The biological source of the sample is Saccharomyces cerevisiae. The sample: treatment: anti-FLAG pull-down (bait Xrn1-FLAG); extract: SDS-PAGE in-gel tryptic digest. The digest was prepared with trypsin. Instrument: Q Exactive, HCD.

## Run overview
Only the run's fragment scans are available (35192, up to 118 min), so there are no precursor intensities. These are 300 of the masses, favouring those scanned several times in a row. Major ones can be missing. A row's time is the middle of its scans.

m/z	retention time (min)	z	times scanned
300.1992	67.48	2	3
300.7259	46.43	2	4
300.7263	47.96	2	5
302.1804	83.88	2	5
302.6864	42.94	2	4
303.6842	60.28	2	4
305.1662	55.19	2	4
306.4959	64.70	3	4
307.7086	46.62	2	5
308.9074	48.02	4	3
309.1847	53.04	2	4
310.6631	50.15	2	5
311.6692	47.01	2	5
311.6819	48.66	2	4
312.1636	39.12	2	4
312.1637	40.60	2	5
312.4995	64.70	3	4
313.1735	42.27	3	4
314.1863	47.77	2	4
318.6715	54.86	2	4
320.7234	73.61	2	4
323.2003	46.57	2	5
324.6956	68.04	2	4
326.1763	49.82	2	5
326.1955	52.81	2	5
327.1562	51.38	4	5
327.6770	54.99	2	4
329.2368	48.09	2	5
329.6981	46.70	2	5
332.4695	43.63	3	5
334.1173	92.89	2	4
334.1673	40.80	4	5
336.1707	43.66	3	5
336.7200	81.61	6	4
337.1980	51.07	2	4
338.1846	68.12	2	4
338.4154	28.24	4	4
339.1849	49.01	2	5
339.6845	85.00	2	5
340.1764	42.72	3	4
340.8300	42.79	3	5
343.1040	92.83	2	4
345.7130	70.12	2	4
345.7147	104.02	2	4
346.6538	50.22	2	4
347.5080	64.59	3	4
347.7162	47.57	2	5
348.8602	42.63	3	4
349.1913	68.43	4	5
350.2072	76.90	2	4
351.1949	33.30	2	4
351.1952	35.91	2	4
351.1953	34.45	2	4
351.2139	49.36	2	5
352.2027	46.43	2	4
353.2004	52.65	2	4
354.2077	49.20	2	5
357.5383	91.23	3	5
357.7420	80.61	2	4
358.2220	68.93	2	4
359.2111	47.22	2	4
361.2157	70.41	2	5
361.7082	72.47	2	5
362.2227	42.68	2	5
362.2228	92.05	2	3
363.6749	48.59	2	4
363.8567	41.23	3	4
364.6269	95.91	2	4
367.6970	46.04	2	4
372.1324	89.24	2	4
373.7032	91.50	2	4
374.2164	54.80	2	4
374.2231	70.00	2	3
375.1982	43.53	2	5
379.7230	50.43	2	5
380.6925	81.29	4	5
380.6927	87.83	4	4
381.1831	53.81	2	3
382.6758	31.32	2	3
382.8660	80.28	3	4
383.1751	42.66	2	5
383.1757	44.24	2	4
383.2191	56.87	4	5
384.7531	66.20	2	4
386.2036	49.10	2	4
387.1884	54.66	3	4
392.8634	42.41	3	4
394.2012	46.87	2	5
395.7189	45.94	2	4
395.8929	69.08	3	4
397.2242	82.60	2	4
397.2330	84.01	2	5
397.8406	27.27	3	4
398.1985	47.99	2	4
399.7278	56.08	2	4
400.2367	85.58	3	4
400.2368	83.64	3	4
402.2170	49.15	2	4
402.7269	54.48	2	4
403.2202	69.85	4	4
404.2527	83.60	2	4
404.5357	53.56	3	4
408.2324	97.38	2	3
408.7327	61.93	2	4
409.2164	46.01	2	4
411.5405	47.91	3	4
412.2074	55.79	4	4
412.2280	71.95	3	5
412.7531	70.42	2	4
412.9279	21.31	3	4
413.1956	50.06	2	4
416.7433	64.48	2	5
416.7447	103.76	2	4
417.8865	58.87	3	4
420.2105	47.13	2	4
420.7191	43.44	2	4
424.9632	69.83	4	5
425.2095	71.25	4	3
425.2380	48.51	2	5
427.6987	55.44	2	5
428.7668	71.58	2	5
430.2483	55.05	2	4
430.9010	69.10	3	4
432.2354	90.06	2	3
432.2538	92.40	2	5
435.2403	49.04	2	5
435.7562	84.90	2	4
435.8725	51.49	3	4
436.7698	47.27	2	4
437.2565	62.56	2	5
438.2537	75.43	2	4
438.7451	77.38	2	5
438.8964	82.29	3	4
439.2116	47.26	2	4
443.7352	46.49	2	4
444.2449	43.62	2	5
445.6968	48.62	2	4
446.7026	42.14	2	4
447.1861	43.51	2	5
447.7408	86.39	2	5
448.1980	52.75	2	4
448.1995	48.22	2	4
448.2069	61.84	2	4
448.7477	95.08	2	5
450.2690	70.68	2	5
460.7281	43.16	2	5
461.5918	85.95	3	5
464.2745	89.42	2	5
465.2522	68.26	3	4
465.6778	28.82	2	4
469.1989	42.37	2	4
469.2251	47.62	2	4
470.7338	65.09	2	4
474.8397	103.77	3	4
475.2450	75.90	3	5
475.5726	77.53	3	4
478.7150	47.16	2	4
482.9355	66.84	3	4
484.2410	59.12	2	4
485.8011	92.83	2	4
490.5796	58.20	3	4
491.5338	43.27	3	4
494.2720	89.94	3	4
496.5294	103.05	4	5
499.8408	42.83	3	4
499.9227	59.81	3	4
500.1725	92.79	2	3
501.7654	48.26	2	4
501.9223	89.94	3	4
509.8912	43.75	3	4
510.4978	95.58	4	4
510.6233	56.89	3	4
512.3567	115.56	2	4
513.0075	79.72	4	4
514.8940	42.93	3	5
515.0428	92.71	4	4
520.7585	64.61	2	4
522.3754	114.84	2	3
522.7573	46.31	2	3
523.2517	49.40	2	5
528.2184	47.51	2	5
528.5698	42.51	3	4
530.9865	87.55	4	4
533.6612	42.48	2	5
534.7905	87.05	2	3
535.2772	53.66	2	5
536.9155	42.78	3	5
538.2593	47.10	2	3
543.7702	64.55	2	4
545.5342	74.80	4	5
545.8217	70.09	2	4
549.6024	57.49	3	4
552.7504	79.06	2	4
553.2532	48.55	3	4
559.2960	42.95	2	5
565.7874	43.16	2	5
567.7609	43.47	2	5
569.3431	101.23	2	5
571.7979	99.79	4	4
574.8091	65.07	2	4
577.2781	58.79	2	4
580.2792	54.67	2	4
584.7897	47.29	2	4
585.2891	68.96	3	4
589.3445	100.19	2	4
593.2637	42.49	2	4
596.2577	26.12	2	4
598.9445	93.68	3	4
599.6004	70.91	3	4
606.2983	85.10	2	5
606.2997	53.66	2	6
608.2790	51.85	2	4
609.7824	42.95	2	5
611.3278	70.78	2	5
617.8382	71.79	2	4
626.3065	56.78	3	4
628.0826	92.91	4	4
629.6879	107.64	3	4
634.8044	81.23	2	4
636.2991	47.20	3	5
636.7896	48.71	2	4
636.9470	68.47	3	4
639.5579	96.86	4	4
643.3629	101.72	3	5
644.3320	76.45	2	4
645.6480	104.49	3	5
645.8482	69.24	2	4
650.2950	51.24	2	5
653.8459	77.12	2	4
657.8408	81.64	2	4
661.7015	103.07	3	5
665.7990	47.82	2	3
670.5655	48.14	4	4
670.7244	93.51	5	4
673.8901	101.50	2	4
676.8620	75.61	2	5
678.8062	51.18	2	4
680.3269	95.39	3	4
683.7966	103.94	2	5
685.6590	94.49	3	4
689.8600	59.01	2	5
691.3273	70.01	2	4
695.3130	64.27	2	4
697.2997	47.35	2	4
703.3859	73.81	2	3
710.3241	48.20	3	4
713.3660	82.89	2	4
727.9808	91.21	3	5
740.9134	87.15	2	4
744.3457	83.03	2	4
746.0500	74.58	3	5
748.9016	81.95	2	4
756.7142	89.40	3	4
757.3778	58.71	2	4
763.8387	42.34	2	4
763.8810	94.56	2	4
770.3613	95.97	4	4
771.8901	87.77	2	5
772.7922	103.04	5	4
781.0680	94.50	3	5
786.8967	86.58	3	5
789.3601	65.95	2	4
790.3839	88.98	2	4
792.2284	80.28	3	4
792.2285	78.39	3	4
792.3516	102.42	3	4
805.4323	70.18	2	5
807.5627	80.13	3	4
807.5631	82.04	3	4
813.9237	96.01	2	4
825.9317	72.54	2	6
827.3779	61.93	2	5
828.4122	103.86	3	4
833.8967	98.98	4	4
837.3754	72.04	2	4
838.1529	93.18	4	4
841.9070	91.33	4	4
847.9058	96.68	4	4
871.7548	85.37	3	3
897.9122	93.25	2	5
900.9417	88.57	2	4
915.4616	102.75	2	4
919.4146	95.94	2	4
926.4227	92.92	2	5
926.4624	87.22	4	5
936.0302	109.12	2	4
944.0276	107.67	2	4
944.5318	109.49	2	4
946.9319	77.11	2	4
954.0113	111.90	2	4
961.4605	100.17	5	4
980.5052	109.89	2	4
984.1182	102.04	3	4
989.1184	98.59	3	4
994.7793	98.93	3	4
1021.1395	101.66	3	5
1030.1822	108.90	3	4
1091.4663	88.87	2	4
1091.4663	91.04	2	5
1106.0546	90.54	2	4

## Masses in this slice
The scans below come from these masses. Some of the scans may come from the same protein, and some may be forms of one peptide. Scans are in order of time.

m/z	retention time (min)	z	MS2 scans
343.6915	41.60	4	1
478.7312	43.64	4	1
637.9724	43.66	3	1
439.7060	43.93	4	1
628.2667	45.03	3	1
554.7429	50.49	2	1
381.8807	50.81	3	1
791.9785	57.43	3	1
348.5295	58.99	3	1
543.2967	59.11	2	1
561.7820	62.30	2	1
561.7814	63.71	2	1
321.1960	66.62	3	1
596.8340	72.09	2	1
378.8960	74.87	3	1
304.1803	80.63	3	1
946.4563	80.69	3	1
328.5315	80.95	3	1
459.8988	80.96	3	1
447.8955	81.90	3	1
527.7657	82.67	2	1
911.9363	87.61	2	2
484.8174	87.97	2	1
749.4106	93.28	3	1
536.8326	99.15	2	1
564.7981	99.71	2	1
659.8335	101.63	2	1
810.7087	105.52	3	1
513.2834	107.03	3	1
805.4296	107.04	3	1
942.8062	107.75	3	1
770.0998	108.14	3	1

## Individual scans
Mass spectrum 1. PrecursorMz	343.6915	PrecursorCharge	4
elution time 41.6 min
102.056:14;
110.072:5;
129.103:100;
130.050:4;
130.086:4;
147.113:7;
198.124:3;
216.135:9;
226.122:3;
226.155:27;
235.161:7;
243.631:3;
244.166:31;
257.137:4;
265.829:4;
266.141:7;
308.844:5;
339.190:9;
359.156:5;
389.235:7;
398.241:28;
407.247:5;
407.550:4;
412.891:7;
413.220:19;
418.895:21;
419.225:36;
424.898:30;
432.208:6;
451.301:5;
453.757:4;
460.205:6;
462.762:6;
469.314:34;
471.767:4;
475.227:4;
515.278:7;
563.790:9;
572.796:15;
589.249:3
Fragment ions:
147.113,y1
244.166,y2
469.314,y4
235.161,y4^2
407.247,y7^2
471.767,y8^2
515.278,y9^2
572.796,y10^2
424.898,y11^3
129.103,y1-18
130.086,y1-17
226.155,y2-18
451.301,y4-18
398.241,y7-18^2
462.762,y8-18^2
563.790,y10-18^2
339.190,parent-18^4
460.205,internal KDSE
102.056,Imm-E
Ranked matches:
1. VKDSEESKPKPK (0.99)
From: FK506-binding protein 4 (FPR4, Q06205)

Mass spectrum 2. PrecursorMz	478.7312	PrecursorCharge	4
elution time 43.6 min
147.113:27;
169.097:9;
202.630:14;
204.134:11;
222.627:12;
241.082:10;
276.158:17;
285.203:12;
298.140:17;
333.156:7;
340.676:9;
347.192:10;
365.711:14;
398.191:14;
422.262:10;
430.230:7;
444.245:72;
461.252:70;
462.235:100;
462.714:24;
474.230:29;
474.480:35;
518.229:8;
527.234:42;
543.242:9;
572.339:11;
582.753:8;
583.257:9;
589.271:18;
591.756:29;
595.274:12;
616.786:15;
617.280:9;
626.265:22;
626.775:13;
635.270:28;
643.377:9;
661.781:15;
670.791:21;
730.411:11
Fragment ions:
147.113,y1
276.158,y2
347.192,y3
444.245,y4
222.627,y4^2
572.339,y5
643.377,y6
730.411,y7
365.711,y7^2
430.230,y8^2
616.786,y11^2
543.242,y14^3
285.203,b2
422.262,b3
340.676,b5^2
398.191,b6^2
462.714,b7^2
527.234,b8^2
591.756,b9^2
635.270,b10^2
670.791,b11^2
589.271,b15^3
202.630,b3-18^2
518.229,b8-18^2
582.753,b9-18^2
626.265,b10-18^2
661.781,b11-18^2
474.230,parent-18^4
474.480,parent-17^4
169.097,internal PA
298.140,internal PAE
583.257,b9-18^2 13C
Ranked matches:
1. RKHEEDEEESAKPAEK (0.99)
From: FK506-binding protein 4 (FPR4, Q06205)

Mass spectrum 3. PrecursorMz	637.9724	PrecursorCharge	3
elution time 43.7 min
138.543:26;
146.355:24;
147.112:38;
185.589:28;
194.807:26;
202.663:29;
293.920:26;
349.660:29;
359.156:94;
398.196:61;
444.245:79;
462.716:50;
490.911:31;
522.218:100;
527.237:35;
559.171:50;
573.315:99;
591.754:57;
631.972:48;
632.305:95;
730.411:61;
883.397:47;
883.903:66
The same neutral mass as scan 2, in a different charge state and at about the same time. Recurring here: that scan's b6^2, b7^2, b8^2, b9^2, y1, y4 and y7.
Fragment ions:
147.112,y1
444.245,y4
730.411,y7
398.196,b6^2
462.716,b7^2
527.237,b8^2
591.754,b9^2
883.397,b15^2
631.972,parent-18^3
632.305,parent-17^3
883.903,b15^2 13C
Ranked matches:
1. RKHEEDEEESAKPAEK (0.90)
From: FK506-binding protein 4 (FPR4, Q06205)

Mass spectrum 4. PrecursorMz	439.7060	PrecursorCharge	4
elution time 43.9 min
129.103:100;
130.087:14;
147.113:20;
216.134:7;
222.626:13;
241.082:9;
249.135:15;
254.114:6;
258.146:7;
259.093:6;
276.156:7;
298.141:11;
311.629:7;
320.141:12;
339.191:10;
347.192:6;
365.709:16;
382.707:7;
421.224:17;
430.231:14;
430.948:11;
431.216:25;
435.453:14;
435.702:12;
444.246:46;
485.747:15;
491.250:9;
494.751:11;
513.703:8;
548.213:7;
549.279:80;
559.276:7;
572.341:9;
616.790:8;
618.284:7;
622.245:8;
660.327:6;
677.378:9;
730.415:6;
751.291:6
Against scan 3, the neutral mass is about 156.10 Da lighter. Shared peaks include scan 3's y1, y4 and y7. Moved by the same mass, divided by the ion's charge: that scan's b6^2 to 320.141 (b5^2 here), b9^2 to 513.703 (b8^2 here).
Fragment ions:
147.113,y1
276.156,y2
347.192,y3
444.246,y4
222.626,y4^2
572.341,y5
730.415,y7
365.709,y7^2
430.231,y8^2
494.751,y9^2
559.276,y10^2
616.790,y11^2
320.141,b5^2
513.703,b8^2
129.103,y1-18
130.087,y1-17
258.146,y2-18
421.224,y8-18^2
485.747,y9-18^2
249.135,b2-17
254.114,b4-17^2
622.245,b5-17
311.629,b5-17^2
751.291,b6-17
548.213,b9-18^2
435.453,parent-17^4
241.082,internal EE-18
259.093,internal EE
298.141,internal PAE
435.702,parent-17^4 13C
Ranked matches:
1. KHEEDEEESAKPAEK (0.99)
From: FK506-binding protein 4 (FPR4, Q06205)

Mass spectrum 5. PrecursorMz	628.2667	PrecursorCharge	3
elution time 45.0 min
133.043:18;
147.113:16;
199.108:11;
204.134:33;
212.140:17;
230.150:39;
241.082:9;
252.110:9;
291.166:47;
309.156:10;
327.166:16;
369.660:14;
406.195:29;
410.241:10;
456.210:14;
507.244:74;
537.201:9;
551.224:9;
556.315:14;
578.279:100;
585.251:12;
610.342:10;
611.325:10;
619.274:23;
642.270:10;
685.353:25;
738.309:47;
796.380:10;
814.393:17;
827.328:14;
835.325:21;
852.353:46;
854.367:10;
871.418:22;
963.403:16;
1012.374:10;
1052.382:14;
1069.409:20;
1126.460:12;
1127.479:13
Fragment ions:
147.113,y1
204.134,y2
291.166,y3
406.195,y4
507.244,y5
578.279,y6
738.309,y7
369.660,y7^2
852.353,y8
1069.409,y10
827.328,y15^2
230.150,b2
556.315,b5
685.353,b6
814.393,b7
871.418,b8
835.325,y8-17
1052.382,y10-17
212.140,b2-18
410.241,b4-18
796.380,b7-18
1127.479,b10-18
199.108,internal TP
309.156,internal PTQ-18
327.166,internal PTQ
456.210,internal PTQE
585.251,internal PTQEE
642.270,internal PTQEEG
133.043,Imm-C(cam)
Ranked matches:
1. KTPTQEEGC[Carbamidomethyl]NC[Carbamidomethyl]ATDSGK (0.99)
From: Copper transport protein CTR1 (CTR1, P49573)

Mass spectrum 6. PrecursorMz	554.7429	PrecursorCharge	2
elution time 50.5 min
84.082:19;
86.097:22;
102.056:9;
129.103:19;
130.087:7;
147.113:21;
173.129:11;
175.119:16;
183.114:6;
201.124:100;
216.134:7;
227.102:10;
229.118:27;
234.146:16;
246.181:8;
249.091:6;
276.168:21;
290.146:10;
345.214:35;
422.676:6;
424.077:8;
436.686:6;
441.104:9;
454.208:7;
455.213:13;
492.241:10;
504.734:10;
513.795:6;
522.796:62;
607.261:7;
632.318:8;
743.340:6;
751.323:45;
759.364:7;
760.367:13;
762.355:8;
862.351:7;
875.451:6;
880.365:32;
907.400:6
Fragment ions:
175.119,y1
276.168,y2
492.241,y4
751.323,y7
880.365,y8
229.118,b2
862.351,y8-18
201.124,a2
86.097,Imm-L/I
102.056,Imm-E
Ranked matches:
1. DLEGSDTDTR (0.99)
From: Importin alpha re-exporter (CSE1, P33307)

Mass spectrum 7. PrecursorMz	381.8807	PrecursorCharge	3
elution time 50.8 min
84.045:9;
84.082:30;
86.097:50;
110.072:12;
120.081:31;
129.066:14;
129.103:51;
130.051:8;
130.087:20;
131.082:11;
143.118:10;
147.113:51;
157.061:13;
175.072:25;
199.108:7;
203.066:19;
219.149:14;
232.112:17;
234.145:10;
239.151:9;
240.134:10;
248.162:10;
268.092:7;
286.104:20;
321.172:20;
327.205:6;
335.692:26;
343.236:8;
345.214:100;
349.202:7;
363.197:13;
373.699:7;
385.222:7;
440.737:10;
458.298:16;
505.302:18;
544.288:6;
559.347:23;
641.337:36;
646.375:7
Fragment ions:
544.288,y5
641.337,y6
321.172,y6^2
385.222,y7^2
349.202,b6^2
440.737,y8-17^2
219.149,a2
84.045,Imm-Q-17
84.082,Imm-K-17
120.081,Imm-F
Ranked matches:
1. VFQKPPQGSR (0.90)
From: Probable ATP-dependent RNA helicase DHR1 (ECM16, Q04217)

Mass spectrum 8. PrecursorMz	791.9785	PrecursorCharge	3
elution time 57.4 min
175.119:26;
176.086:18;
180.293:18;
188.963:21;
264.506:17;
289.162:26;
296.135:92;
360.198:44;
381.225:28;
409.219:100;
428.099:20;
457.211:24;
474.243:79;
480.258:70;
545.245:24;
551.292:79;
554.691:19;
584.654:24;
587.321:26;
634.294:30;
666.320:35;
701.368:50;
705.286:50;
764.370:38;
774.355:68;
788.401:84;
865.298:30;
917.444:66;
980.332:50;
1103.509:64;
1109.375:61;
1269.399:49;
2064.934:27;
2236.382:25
Fragment ions:
175.119,y1
289.162,y2
360.198,y3
474.243,y4
587.321,y5
701.368,y6
788.401,y7
917.444,y8
1103.509,y10
545.245,b4
705.286,b5
865.298,b6
980.332,b7
1109.375,b8
1269.399,b9
457.211,y4-17
Ranked matches:
1. VREC[Carbamidomethyl]C[Carbamidomethyl]C[Carbamidomethyl]DEC[Carbamidomethyl]GEESNLNANR at M+2 (0.99)
From: Putative ATP-dependent RNA helicase ECM32 (ECM32, P32644)

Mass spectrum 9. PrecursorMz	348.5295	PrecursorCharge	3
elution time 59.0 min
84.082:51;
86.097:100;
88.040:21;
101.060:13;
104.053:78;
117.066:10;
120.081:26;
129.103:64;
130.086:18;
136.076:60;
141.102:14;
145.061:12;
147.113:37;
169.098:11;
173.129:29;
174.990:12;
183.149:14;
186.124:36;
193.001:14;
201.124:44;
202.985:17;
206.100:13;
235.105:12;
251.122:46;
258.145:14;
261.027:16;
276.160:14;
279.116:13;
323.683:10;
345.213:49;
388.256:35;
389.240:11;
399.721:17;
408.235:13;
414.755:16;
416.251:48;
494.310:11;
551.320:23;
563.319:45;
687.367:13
Fragment ions:
147.113,y1
389.240,y3
687.367,y6
408.235,y7^2
129.103,y1-18
130.086,y1-17
258.145,y2-18
399.721,y7-17^2
88.040,a1
201.124,a2
84.082,Imm-K-17
86.097,Imm-L/I
Ranked matches:
1. DLKPSNLEK (0.99)
From: Nucleoporin NUP188 (NUP188, P52593)

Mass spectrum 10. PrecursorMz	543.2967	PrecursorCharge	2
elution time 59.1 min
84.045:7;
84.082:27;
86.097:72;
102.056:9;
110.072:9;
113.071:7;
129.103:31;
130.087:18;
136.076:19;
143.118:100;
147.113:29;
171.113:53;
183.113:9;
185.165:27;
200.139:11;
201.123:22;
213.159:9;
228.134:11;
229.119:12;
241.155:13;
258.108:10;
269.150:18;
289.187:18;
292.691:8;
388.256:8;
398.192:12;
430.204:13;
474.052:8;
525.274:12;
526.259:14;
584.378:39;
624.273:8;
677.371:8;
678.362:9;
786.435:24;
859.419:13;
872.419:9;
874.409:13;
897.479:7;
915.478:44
Fragment ions:
147.113,y1
289.187,y3
388.256,y4
584.378,y6
292.691,y6^2
786.435,y8
915.478,y9
171.113,b2
129.103,y1-18
130.087,y1-17
200.139,y2-18
201.123,y2-17
143.118,a2
229.119,internal VE
84.045,Imm-E-18
84.082,Imm-K-17
102.056,Imm-E
Ranked matches:
1. AVESDPVVAAK (0.99)
From: Putative ATP-dependent RNA helicase ECM32 (ECM32, P32644)

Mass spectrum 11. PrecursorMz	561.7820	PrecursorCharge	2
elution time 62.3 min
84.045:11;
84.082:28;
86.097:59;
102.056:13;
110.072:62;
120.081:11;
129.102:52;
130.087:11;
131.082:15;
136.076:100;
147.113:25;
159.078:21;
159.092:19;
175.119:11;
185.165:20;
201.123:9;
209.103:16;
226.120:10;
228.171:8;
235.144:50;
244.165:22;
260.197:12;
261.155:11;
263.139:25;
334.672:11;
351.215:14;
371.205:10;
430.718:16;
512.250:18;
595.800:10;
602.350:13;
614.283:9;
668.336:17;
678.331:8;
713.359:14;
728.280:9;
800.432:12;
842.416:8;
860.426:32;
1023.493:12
Fragment ions:
147.113,y1
614.283,y5
713.359,y6
860.426,y7
430.718,y7^2
1023.493,y8
512.250,y8^2
263.139,b2
129.102,y1-18
130.087,y1-17
842.416,y7-18
235.144,a2
84.082,Imm-K-17
110.072,Imm-H
120.081,Imm-F
136.076,Imm-Y
Ranked matches:
1. VYFVDHNTK (0.99)
From: E3 ubiquitin-protein ligase RSP5 (RSP5, P39940)

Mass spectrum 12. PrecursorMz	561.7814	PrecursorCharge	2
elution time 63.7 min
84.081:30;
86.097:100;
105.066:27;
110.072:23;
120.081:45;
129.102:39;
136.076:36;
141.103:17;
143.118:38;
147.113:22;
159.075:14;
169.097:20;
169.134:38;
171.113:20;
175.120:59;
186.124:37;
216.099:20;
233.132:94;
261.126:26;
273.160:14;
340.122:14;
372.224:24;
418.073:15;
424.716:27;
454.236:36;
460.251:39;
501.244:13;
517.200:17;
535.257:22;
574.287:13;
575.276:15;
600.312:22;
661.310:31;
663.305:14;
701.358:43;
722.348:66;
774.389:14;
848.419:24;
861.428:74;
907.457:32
Fragment ions:
147.113,y1
372.224,y4
574.287,y6
661.310,y7
774.389,y8
861.428,y9
261.126,b2
129.102,y1-18
233.132,a2
84.081,Imm-K-17
86.097,Imm-L/I
Ranked matches:
1. M[Oxidation]ISISSDGPAK at M+1 (0.99)
From: AMP deaminase (AMD1, P15274)

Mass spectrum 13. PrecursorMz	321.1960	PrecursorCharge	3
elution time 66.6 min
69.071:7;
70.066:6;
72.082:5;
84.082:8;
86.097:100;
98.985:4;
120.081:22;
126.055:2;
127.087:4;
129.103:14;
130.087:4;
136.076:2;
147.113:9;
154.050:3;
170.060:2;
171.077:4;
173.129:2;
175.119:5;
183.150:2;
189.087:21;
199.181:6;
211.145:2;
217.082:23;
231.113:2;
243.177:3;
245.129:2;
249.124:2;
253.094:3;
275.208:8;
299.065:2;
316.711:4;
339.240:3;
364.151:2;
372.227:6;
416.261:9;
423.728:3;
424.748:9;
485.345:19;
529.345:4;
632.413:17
Fragment ions:
147.113,y1
275.208,y2
485.345,y4
243.177,y4^2
632.413,y5
316.711,y5^2
424.748,y7^2
129.103,y1-18
130.087,y1-17
372.227,y6-18^2
173.129,a2
183.150,internal PI-28
189.087,internal SE-28
211.145,internal PI
217.082,internal SE
245.129,internal FP
339.240,internal PIK
364.151,internal SEF
70.066,Imm-P
84.082,Imm-K-17
86.097,Imm-L/I
120.081,Imm-F
Ranked matches:
1. ISEFPIKK (0.99)
From: Putative ATP-dependent RNA helicase ECM32 (ECM32, P32644)

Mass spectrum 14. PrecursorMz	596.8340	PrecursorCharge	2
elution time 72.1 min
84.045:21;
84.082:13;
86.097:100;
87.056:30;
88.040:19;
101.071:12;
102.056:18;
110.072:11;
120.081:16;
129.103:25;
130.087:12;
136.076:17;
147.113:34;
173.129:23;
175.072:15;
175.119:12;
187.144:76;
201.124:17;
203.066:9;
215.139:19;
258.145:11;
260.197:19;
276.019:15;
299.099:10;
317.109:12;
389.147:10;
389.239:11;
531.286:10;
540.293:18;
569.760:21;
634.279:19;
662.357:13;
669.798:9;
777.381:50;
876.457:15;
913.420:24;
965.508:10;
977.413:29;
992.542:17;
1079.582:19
Fragment ions:
147.113,y1
260.197,y2
992.542,y9
1079.582,y10
540.293,y10^2
201.124,b2
258.145,b3
129.103,y1-18
130.087,y1-17
531.286,y10-18^2
173.129,a2
84.045,Imm-Q-17
84.082,Imm-K-17
86.097,Imm-L/I
101.071,Imm-Q
Ranked matches:
1. ISGSM[Oxidation]QTLVLK (0.99)
From: 25S rRNA (cytosine(2278)-C(5))-methyltransferase (RCM1, P53972)
Likely co-fragmented peptide: DSNVDC[Carbamidomethyl]IIEK/2 at m/z 596.78, with b2 203.066, b3 317.109, y3 389.239, y5 662.357, y6 777.381, y7 876.457

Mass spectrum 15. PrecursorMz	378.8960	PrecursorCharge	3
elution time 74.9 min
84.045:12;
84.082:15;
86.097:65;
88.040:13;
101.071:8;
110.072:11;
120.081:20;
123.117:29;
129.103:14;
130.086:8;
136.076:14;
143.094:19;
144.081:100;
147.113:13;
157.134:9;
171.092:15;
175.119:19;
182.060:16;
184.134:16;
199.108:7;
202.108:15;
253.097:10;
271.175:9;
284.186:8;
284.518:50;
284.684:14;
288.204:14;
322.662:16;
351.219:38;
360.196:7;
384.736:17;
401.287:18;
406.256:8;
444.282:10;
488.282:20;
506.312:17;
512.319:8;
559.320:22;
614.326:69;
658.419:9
Fragment ions:
175.119,y1
288.204,y2
401.287,y3
271.175,y2-17
512.319,y4-17
84.045,Imm-Q-17
86.097,Imm-L/I
101.071,Imm-Q
110.072,Imm-H
Ranked matches:
1. NIHQLQIIR (0.90)
From: Putative ATP-dependent RNA helicase ECM32 (ECM32, P32644)

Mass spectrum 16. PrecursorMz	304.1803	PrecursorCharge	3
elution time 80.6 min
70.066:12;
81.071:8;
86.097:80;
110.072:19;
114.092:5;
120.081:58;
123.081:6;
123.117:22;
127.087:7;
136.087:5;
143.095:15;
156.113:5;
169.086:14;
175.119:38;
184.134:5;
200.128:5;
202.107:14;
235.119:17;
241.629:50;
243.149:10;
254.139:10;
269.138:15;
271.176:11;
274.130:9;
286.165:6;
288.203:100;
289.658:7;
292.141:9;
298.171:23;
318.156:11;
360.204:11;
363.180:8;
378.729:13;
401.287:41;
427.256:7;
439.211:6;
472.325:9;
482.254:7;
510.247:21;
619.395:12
Fragment ions:
175.119,y1
288.203,y2
401.287,y3
510.247,b4
271.176,y2-17
298.171,parent-18^3
86.097,Imm-L/I
110.072,Imm-H
Ranked matches:
1. RTHDLIR (0.85)
From: rRNA methyltransferase 2, mitochondrial (MRM2, P53123)

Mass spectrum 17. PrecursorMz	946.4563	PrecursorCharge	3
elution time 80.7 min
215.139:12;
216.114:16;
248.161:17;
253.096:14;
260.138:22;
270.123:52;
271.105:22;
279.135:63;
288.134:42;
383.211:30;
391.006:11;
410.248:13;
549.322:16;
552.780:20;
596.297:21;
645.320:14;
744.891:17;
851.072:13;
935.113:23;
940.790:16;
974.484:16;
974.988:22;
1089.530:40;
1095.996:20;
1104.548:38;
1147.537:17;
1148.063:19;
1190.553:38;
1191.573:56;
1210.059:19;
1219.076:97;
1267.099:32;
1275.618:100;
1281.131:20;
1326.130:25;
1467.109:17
Fragment ions:
248.161,y2
549.322,y5
1104.548,y10
552.780,y10^2
1191.573,y11
596.297,y11^2
744.891,y14^2
974.484,y18^2
1089.530,y20^2
1190.553,y22^2
1219.076,y23^2
1275.618,y24^2
1326.130,y25^2
288.134,b2
1210.059,y23-18^2
1267.099,y24-17^2
270.123,b2-18
383.211,b3-18
260.138,a2
940.790,parent-17^3
215.139,internal TI
974.988,y18^2 13C
Ranked matches:
1. WTIGSDTESSREPSISPNENTTSITK (0.90)
From: Putative ATP-dependent RNA helicase ECM32 (ECM32, P32644)

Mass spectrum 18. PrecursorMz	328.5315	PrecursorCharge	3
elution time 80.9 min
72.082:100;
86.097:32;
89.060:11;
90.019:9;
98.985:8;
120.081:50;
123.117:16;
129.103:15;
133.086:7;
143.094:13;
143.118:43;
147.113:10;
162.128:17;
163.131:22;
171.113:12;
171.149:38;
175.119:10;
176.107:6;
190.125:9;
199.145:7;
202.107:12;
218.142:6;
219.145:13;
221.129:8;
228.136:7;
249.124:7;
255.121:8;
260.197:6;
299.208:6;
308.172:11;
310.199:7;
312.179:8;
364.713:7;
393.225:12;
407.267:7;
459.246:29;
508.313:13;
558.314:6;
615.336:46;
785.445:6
Fragment ions:
175.119,y1
312.179,y2
459.246,y3
558.314,y4
615.336,y5
308.172,y5^2
364.713,y6^2
785.445,y7
393.225,y7^2
199.145,b2
171.149,a2
143.118,internal GL-28
171.113,internal GL
228.136,internal GLG
72.082,Imm-V
86.097,Imm-L/I
120.081,Imm-F
Ranked matches:
1. VVGLGVFHR (0.99)
From: E3 ubiquitin-protein ligase RSP5 (RSP5, P39940)

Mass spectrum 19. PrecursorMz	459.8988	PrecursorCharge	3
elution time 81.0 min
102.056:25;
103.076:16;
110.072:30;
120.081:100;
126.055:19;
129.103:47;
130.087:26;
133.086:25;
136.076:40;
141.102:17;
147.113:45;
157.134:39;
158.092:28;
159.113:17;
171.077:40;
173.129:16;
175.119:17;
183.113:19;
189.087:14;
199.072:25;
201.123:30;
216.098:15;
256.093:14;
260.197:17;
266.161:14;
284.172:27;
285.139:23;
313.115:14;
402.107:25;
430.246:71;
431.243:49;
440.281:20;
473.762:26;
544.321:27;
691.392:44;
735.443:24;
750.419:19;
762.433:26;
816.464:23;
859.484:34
Fragment ions:
147.113,y1
284.172,y2
431.243,y3
544.321,y4
691.392,y5
762.433,y6
859.484,y7
430.246,y7^2
473.762,y8^2
129.103,y1-18
130.087,y1-17
266.161,y2-18
199.072,b2-18
313.115,b3-18
102.056,a1
189.087,a2
216.098,internal NT
110.072,Imm-H
120.081,Imm-F
Ranked matches:
1. ESNTSPAFIFHK (0.99)
From: Importin alpha re-exporter (CSE1, P33307)

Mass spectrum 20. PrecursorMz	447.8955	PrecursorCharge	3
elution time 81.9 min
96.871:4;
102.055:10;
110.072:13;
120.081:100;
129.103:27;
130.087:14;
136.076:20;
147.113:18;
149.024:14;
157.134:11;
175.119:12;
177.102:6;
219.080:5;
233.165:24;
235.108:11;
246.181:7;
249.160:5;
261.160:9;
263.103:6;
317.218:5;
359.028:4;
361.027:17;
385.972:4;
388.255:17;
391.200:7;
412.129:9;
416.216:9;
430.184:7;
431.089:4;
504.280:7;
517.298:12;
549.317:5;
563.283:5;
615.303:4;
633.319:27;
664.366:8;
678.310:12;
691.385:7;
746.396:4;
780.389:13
Fragment ions:
147.113,y1
246.181,y2
317.218,y3
388.255,y4
517.298,y5
664.366,y6
416.216,b4
563.283,b5
678.310,b6
129.103,y1-18
130.087,y1-17
235.108,internal FD-28
263.103,internal FD
102.055,Imm-E
120.081,Imm-F
Ranked matches:
1. KTGEFDFEAAVK (0.99)
From: 26S proteasome subunit RPT4 (RPT4, P53549)

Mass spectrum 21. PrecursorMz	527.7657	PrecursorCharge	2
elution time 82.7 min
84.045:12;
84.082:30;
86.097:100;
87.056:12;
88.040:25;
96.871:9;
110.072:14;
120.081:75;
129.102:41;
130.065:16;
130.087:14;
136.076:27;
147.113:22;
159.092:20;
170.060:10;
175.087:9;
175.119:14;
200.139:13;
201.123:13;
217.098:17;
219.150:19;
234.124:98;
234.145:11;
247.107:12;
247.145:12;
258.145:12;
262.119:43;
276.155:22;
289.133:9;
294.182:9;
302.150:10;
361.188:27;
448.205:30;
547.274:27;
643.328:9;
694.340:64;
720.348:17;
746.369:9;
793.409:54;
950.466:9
Fragment ions:
147.113,y1
276.155,y2
448.205,y4
547.274,y5
694.340,y6
793.409,y7
262.119,b2
361.188,b3
129.102,y1-18
130.087,y1-17
258.145,y2-18
87.056,a1
234.124,a2
219.150,internal FV-28
247.145,internal FV
84.045,Imm-E-18
84.082,Imm-K-17
88.040,Imm-D
120.081,Imm-F
Ranked matches:
1. NFVFVGDEK (0.99)
From: Putative ATP-dependent RNA helicase ECM32 (ECM32, P32644)

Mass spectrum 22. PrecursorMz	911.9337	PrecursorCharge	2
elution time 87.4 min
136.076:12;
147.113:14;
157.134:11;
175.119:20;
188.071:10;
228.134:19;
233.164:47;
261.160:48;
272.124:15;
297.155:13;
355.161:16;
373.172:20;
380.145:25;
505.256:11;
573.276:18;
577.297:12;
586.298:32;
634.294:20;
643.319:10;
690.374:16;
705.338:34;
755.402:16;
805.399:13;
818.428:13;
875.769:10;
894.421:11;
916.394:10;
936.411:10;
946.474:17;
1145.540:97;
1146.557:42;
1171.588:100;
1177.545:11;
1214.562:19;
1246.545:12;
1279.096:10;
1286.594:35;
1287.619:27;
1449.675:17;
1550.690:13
Fragment ions:
175.119,y1
505.256,y4
634.294,y5
705.338,y6
818.428,y7
946.474,y8
1171.588,y10
586.298,y10^2
1449.675,y12
272.124,b3
373.172,b4
577.297,y10-18^2
355.161,b4-18
380.145,internal TYD
136.076,Imm-Y
Ranked matches:
1. DGVTYDPQQLAEGC[Carbamidomethyl]IR at M+1 (0.99)
From: 25S rRNA (cytosine(2278)-C(5))-methyltransferase (RCM1, P53972)

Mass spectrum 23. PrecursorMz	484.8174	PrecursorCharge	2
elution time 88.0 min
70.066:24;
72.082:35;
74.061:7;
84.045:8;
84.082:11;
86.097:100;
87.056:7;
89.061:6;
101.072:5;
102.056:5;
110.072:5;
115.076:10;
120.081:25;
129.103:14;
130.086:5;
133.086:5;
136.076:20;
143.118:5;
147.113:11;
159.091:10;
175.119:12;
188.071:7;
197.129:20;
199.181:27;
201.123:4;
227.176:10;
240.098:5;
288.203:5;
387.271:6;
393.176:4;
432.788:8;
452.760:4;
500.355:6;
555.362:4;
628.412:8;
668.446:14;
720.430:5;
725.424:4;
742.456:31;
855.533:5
Fragment ions:
175.119,y1
288.203,y2
387.271,y3
500.355,y4
628.412,y5
742.456,y6
855.533,y7
227.176,b2
725.424,y6-17
199.181,a2
72.082,Imm-V
84.045,Imm-Q-17
86.097,Imm-L/I
87.056,Imm-N
101.072,Imm-Q
Ranked matches:
1. LLNQLVLR (0.99)
From: Nucleoporin NUP85 (NUP85, P46673)

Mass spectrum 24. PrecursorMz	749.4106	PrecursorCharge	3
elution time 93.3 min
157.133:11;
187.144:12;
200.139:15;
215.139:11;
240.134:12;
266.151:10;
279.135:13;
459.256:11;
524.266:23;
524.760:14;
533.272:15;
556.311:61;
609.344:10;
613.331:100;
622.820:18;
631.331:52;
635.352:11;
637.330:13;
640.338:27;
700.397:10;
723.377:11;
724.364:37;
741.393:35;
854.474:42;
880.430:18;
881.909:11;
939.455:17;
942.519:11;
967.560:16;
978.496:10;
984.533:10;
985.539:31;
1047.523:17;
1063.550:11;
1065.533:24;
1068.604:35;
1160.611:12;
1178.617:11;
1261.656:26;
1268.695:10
Fragment ions:
459.256,y5
556.311,y6
613.331,y7
741.393,y8
854.474,y9
967.560,y10
1068.604,y11
637.330,b6
978.496,b9
1065.533,b10
533.272,b10^2
1178.617,b11
640.338,b12^2
723.377,y8-18
724.364,y8-17
1047.523,b10-18
524.266,b10-18^2
524.760,b10-17^2
1160.611,b11-18
1261.656,b12-18
631.331,b12-18^2
187.144,internal IT-28
215.139,internal IT
Ranked matches:
1. TAVEHVLNNSITILQGPPGTGK (0.90)
From: Putative ATP-dependent RNA helicase ECM32 (ECM32, P32644)

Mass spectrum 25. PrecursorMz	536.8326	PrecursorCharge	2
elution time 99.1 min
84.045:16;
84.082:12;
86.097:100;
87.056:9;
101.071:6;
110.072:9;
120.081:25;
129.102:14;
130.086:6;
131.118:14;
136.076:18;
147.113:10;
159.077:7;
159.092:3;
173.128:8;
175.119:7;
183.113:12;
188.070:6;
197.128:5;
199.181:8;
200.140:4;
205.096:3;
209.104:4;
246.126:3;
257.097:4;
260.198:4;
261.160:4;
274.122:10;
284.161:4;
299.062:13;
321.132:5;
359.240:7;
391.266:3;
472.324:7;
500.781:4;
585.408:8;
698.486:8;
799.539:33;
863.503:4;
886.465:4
Fragment ions:
175.119,y1
359.240,y3
472.324,y4
585.408,y5
698.486,y6
799.539,y7
274.122,b2
391.266,y7-18^2
246.126,a2
86.097,Imm-L/I
Ranked matches:
1. LC[Carbamidomethyl]TLLIAIR (0.99)
From: Nucleoporin NUP188 (NUP188, P52593)

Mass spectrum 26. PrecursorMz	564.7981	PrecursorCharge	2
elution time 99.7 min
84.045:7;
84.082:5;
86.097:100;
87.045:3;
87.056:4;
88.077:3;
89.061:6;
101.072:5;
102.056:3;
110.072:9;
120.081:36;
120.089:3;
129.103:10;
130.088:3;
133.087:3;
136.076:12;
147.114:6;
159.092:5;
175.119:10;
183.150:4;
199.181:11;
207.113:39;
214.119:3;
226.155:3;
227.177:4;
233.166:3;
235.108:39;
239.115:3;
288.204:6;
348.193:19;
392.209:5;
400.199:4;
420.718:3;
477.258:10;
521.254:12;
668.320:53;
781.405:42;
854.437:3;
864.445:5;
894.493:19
Fragment ions:
175.119,y1
521.254,y4
668.320,y5
781.405,y6
894.493,y7
235.108,b2
348.193,b3
207.113,a2
199.181,internal II-28
227.177,internal II
86.097,Imm-L/I
120.081,Imm-F
Ranked matches:
1. SFIIFSC[Carbamidomethyl]VR (0.99)
From: Putative ATP-dependent RNA helicase ECM32 (ECM32, P32644)

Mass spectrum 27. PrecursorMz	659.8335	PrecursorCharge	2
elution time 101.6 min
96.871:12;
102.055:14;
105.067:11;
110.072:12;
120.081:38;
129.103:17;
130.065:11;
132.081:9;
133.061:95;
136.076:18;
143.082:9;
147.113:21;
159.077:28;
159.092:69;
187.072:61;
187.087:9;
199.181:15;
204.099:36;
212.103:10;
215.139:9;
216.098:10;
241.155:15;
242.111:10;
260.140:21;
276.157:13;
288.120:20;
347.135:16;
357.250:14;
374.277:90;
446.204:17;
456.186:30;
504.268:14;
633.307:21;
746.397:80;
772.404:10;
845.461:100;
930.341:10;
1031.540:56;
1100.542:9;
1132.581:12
Fragment ions:
147.113,y1
276.157,y2
504.268,y4
633.307,y5
746.397,y6
845.461,y7
1031.540,y8
1132.581,y9
187.072,b2
288.120,b3
129.103,y1-18
456.186,b4-18
159.077,a2
102.055,Imm-E
159.092,Imm-W
Ranked matches:
1. DATWVLEDIEK (0.99)
From: 25S rRNA (cytosine(2278)-C(5))-methyltransferase (RCM1, P53972)

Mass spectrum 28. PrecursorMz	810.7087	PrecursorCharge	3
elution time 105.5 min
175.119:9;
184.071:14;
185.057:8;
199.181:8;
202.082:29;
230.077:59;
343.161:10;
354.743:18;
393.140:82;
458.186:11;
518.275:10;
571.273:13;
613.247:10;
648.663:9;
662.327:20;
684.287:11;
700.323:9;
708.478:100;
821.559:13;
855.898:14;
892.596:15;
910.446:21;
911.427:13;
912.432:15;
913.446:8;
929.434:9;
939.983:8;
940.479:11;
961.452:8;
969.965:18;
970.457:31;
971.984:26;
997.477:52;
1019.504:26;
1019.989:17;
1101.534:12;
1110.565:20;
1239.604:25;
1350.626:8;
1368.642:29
Fragment ions:
518.275,y4
662.327,y6
910.446,y8
997.477,y9
1110.565,y10
1239.604,y11
1368.642,y12
855.898,y15^2
912.432,y16^2
969.965,y17^2
1019.504,y18^2
230.077,b2
393.140,b3
1350.626,y12-18
961.452,y17-17^2
202.082,a2
343.161,internal LDN
458.186,internal DLDN
Ranked matches:
1. NDYVDLDNLEEISTFGSHFSK (0.99)
From: Importin alpha re-exporter (CSE1, P33307)

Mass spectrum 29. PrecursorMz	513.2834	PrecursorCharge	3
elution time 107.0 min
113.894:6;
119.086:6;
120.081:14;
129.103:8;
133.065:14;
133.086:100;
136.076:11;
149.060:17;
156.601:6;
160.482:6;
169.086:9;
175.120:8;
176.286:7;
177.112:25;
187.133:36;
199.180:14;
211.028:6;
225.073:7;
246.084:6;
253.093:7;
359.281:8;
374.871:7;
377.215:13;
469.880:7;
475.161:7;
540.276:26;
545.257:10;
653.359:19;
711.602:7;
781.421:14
Fragment ions:
175.120,y1
377.215,y3
540.276,y4
653.359,y5
781.421,y6
545.257,b5
136.076,Imm-Y
Ranked matches:
1. SSIQELVQLYTTR (0.90)
From: Importin alpha re-exporter (CSE1, P33307)

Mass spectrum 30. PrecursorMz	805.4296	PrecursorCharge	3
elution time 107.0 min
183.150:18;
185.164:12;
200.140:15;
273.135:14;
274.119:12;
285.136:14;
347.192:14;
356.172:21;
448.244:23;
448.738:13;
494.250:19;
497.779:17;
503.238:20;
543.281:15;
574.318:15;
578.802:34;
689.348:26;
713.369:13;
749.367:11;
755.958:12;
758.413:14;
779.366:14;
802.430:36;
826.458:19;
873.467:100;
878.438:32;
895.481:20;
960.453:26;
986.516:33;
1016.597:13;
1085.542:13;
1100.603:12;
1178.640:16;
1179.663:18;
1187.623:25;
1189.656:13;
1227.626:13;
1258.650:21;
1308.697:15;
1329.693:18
Fragment ions:
347.192,y3
574.318,y5
689.348,y6
802.430,y7
873.467,y8
1100.603,y10
1187.623,y11
1258.650,y12
1329.693,y13
285.136,b2
356.172,b3
503.238,b4
713.369,b6
826.458,b7
1085.542,b9
543.281,b9^2
578.802,b10^2
1227.626,b11
274.119,internal LC[Carbamidomethyl]
Ranked matches:
1. FHAFPILC[Carbamidomethyl]VAASNIAIDNIAEK (0.90)
From: Putative ATP-dependent RNA helicase ECM32 (ECM32, P32644)

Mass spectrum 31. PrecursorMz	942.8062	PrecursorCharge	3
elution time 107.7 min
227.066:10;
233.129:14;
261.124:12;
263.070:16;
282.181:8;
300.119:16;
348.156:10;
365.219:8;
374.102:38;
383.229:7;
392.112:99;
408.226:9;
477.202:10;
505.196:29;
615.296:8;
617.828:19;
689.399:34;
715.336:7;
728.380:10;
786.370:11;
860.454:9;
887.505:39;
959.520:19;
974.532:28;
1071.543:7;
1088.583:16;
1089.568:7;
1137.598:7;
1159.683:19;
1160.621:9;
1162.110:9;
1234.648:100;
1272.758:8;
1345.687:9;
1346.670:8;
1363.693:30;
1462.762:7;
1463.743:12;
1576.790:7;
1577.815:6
Fragment ions:
408.226,y3
689.399,y6
887.505,y8
974.532,y9
1137.598,y10
1234.648,y11
617.828,y11^2
1363.693,y12
1462.762,y13
1576.790,y14
392.112,b3
505.196,b4
715.336,b6
786.370,b7
1345.687,y12-18
1346.670,y12-17
227.066,b2-18
374.102,b3-18
477.202,a4
233.129,internal PY-28
261.124,internal PY
263.070,internal DM[Oxidation]
282.181,internal PLA
348.156,internal PYS
383.229,internal PLAT
Ranked matches:
1. [Acetyl]-SDM[Oxidation]LPLATYSLNVEPYSPTPALNFK (0.99)
From: FK506-binding protein 4 (FPR4, Q06205)

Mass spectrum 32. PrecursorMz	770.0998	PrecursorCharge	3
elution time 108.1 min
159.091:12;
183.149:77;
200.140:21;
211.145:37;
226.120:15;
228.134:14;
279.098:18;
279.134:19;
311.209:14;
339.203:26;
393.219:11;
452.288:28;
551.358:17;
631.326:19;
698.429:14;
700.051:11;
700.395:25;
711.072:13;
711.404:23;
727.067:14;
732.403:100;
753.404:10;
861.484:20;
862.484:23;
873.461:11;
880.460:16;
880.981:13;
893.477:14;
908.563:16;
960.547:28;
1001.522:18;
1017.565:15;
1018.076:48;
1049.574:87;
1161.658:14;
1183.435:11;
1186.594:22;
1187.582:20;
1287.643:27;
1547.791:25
Fragment ions:
393.219,y3
631.326,y5
873.461,y7
1001.522,y8
1186.594,y10
1287.643,y11
1547.791,y13
1049.574,y19^2
700.051,y19^3
732.403,y20^3
211.145,b2
908.563,b9
183.149,a2
226.120,internal PGA
339.203,internal PGAI
452.288,internal PGAIL
551.358,internal PGAILV
Ranked matches:
1. LPPGAILVFLTGQQEITHM[Oxidation]VK (0.99)
From: Probable ATP-dependent RNA helicase DHR1 (ECM16, Q04217)

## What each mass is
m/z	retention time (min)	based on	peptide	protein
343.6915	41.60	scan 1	VKDSEESKPKPK	FPR4
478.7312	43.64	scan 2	RKHEEDEEESAKPAEK	FPR4
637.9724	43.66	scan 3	RKHEEDEEESAKPAEK	FPR4
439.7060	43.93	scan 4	KHEEDEEESAKPAEK	FPR4
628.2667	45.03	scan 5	KTPTQEEGC[Carbamidomethyl]NC[Carbamidomethyl]ATDSGK	CTR1
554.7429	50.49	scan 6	DLEGSDTDTR	CSE1
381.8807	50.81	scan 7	VFQKPPQGSR	ECM16
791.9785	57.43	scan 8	VREC[Carbamidomethyl]C[Carbamidomethyl]C[Carbamidomethyl]DEC[Carbamidomethyl]GEESNLNANR at M+2	ECM32
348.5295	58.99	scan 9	DLKPSNLEK	NUP188
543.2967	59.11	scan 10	AVESDPVVAAK	ECM32
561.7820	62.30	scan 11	VYFVDHNTK	RSP5
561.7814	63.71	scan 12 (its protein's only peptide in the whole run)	M[Oxidation]ISISSDGPAK at M+1	AMD1 (rests on one peptide)
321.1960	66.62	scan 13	ISEFPIKK	ECM32
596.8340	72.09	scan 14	ISGSM[Oxidation]QTLVLK	RCM1
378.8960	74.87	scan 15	NIHQLQIIR	ECM32
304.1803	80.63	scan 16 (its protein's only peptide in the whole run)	RTHDLIR	MRM2 (rests on one peptide)
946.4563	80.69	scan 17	WTIGSDTESSREPSISPNENTTSITK	ECM32
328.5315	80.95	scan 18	VVGLGVFHR	RSP5
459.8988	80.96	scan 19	ESNTSPAFIFHK	CSE1
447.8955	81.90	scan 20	KTGEFDFEAAVK	RPT4
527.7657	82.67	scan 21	NFVFVGDEK	ECM32
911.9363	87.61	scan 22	DGVTYDPQQLAEGC[Carbamidomethyl]IR at M+1	RCM1
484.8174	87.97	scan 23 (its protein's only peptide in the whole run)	LLNQLVLR	NUP85 (rests on one peptide)
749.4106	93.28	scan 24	TAVEHVLNNSITILQGPPGTGK	ECM32
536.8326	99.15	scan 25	LC[Carbamidomethyl]TLLIAIR	NUP188
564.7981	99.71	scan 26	SFIIFSC[Carbamidomethyl]VR	ECM32
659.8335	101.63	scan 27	DATWVLEDIEK	RCM1
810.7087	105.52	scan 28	NDYVDLDNLEEISTFGSHFSK	CSE1
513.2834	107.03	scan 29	SSIQELVQLYTTR	CSE1
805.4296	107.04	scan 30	FHAFPILC[Carbamidomethyl]VAASNIAIDNIAEK	ECM32
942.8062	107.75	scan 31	[Acetyl]-SDM[Oxidation]LPLATYSLNVEPYSPTPALNFK	FPR4
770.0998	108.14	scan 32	LPPGAILVFLTGQQEITHM[Oxidation]VK	ECM16

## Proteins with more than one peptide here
- Scans 1, 2, 3, 4 and 31: 4 peptides of FK506-binding protein 4 (FPR4, Q06205). These scans cover residues 2-26, 243-258 and 271-282 of its 392 residues.
- Scans 6, 19, 28 and 29: 4 peptides of Importin alpha re-exporter (CSE1, P33307). These scans cover residues 264-276, 368-377, 528-539 and 877-897 of its 960 residues.
- Scans 7 and 32: 2 peptides of Probable ATP-dependent RNA helicase DHR1 (ECM16, Q04217). These scans cover residues 617-637 and 746-755 of its 1267 residues.
- Scans 8, 10, 13, 15, 17, 21, 24, 26 and 30: 9 peptides of Putative ATP-dependent RNA helicase ECM32 (ECM32, P32644). These scans cover residues 47-55, 100-118, 224-234, 388-413, 655-676, 691-712, 841-849, 890-897 and 1050-1058 of its 1121 residues.
- Scans 9 and 25: 2 peptides of Nucleoporin NUP188 (NUP188, P52593). These scans cover residues 854-862 and 867-875 of its 1655 residues.
- Scans 11 and 18: 2 peptides of E3 ubiquitin-protein ligase RSP5 (RSP5, P39940). These scans cover residues 403-411 and 551-559 of its 809 residues.
- Scans 14, 22 and 27: 3 peptides of 25S rRNA (cytosine(2278)-C(5))-methyltransferase (RCM1, P53972). These scans cover residues 6-16, 23-33 and 456-471 of its 490 residues.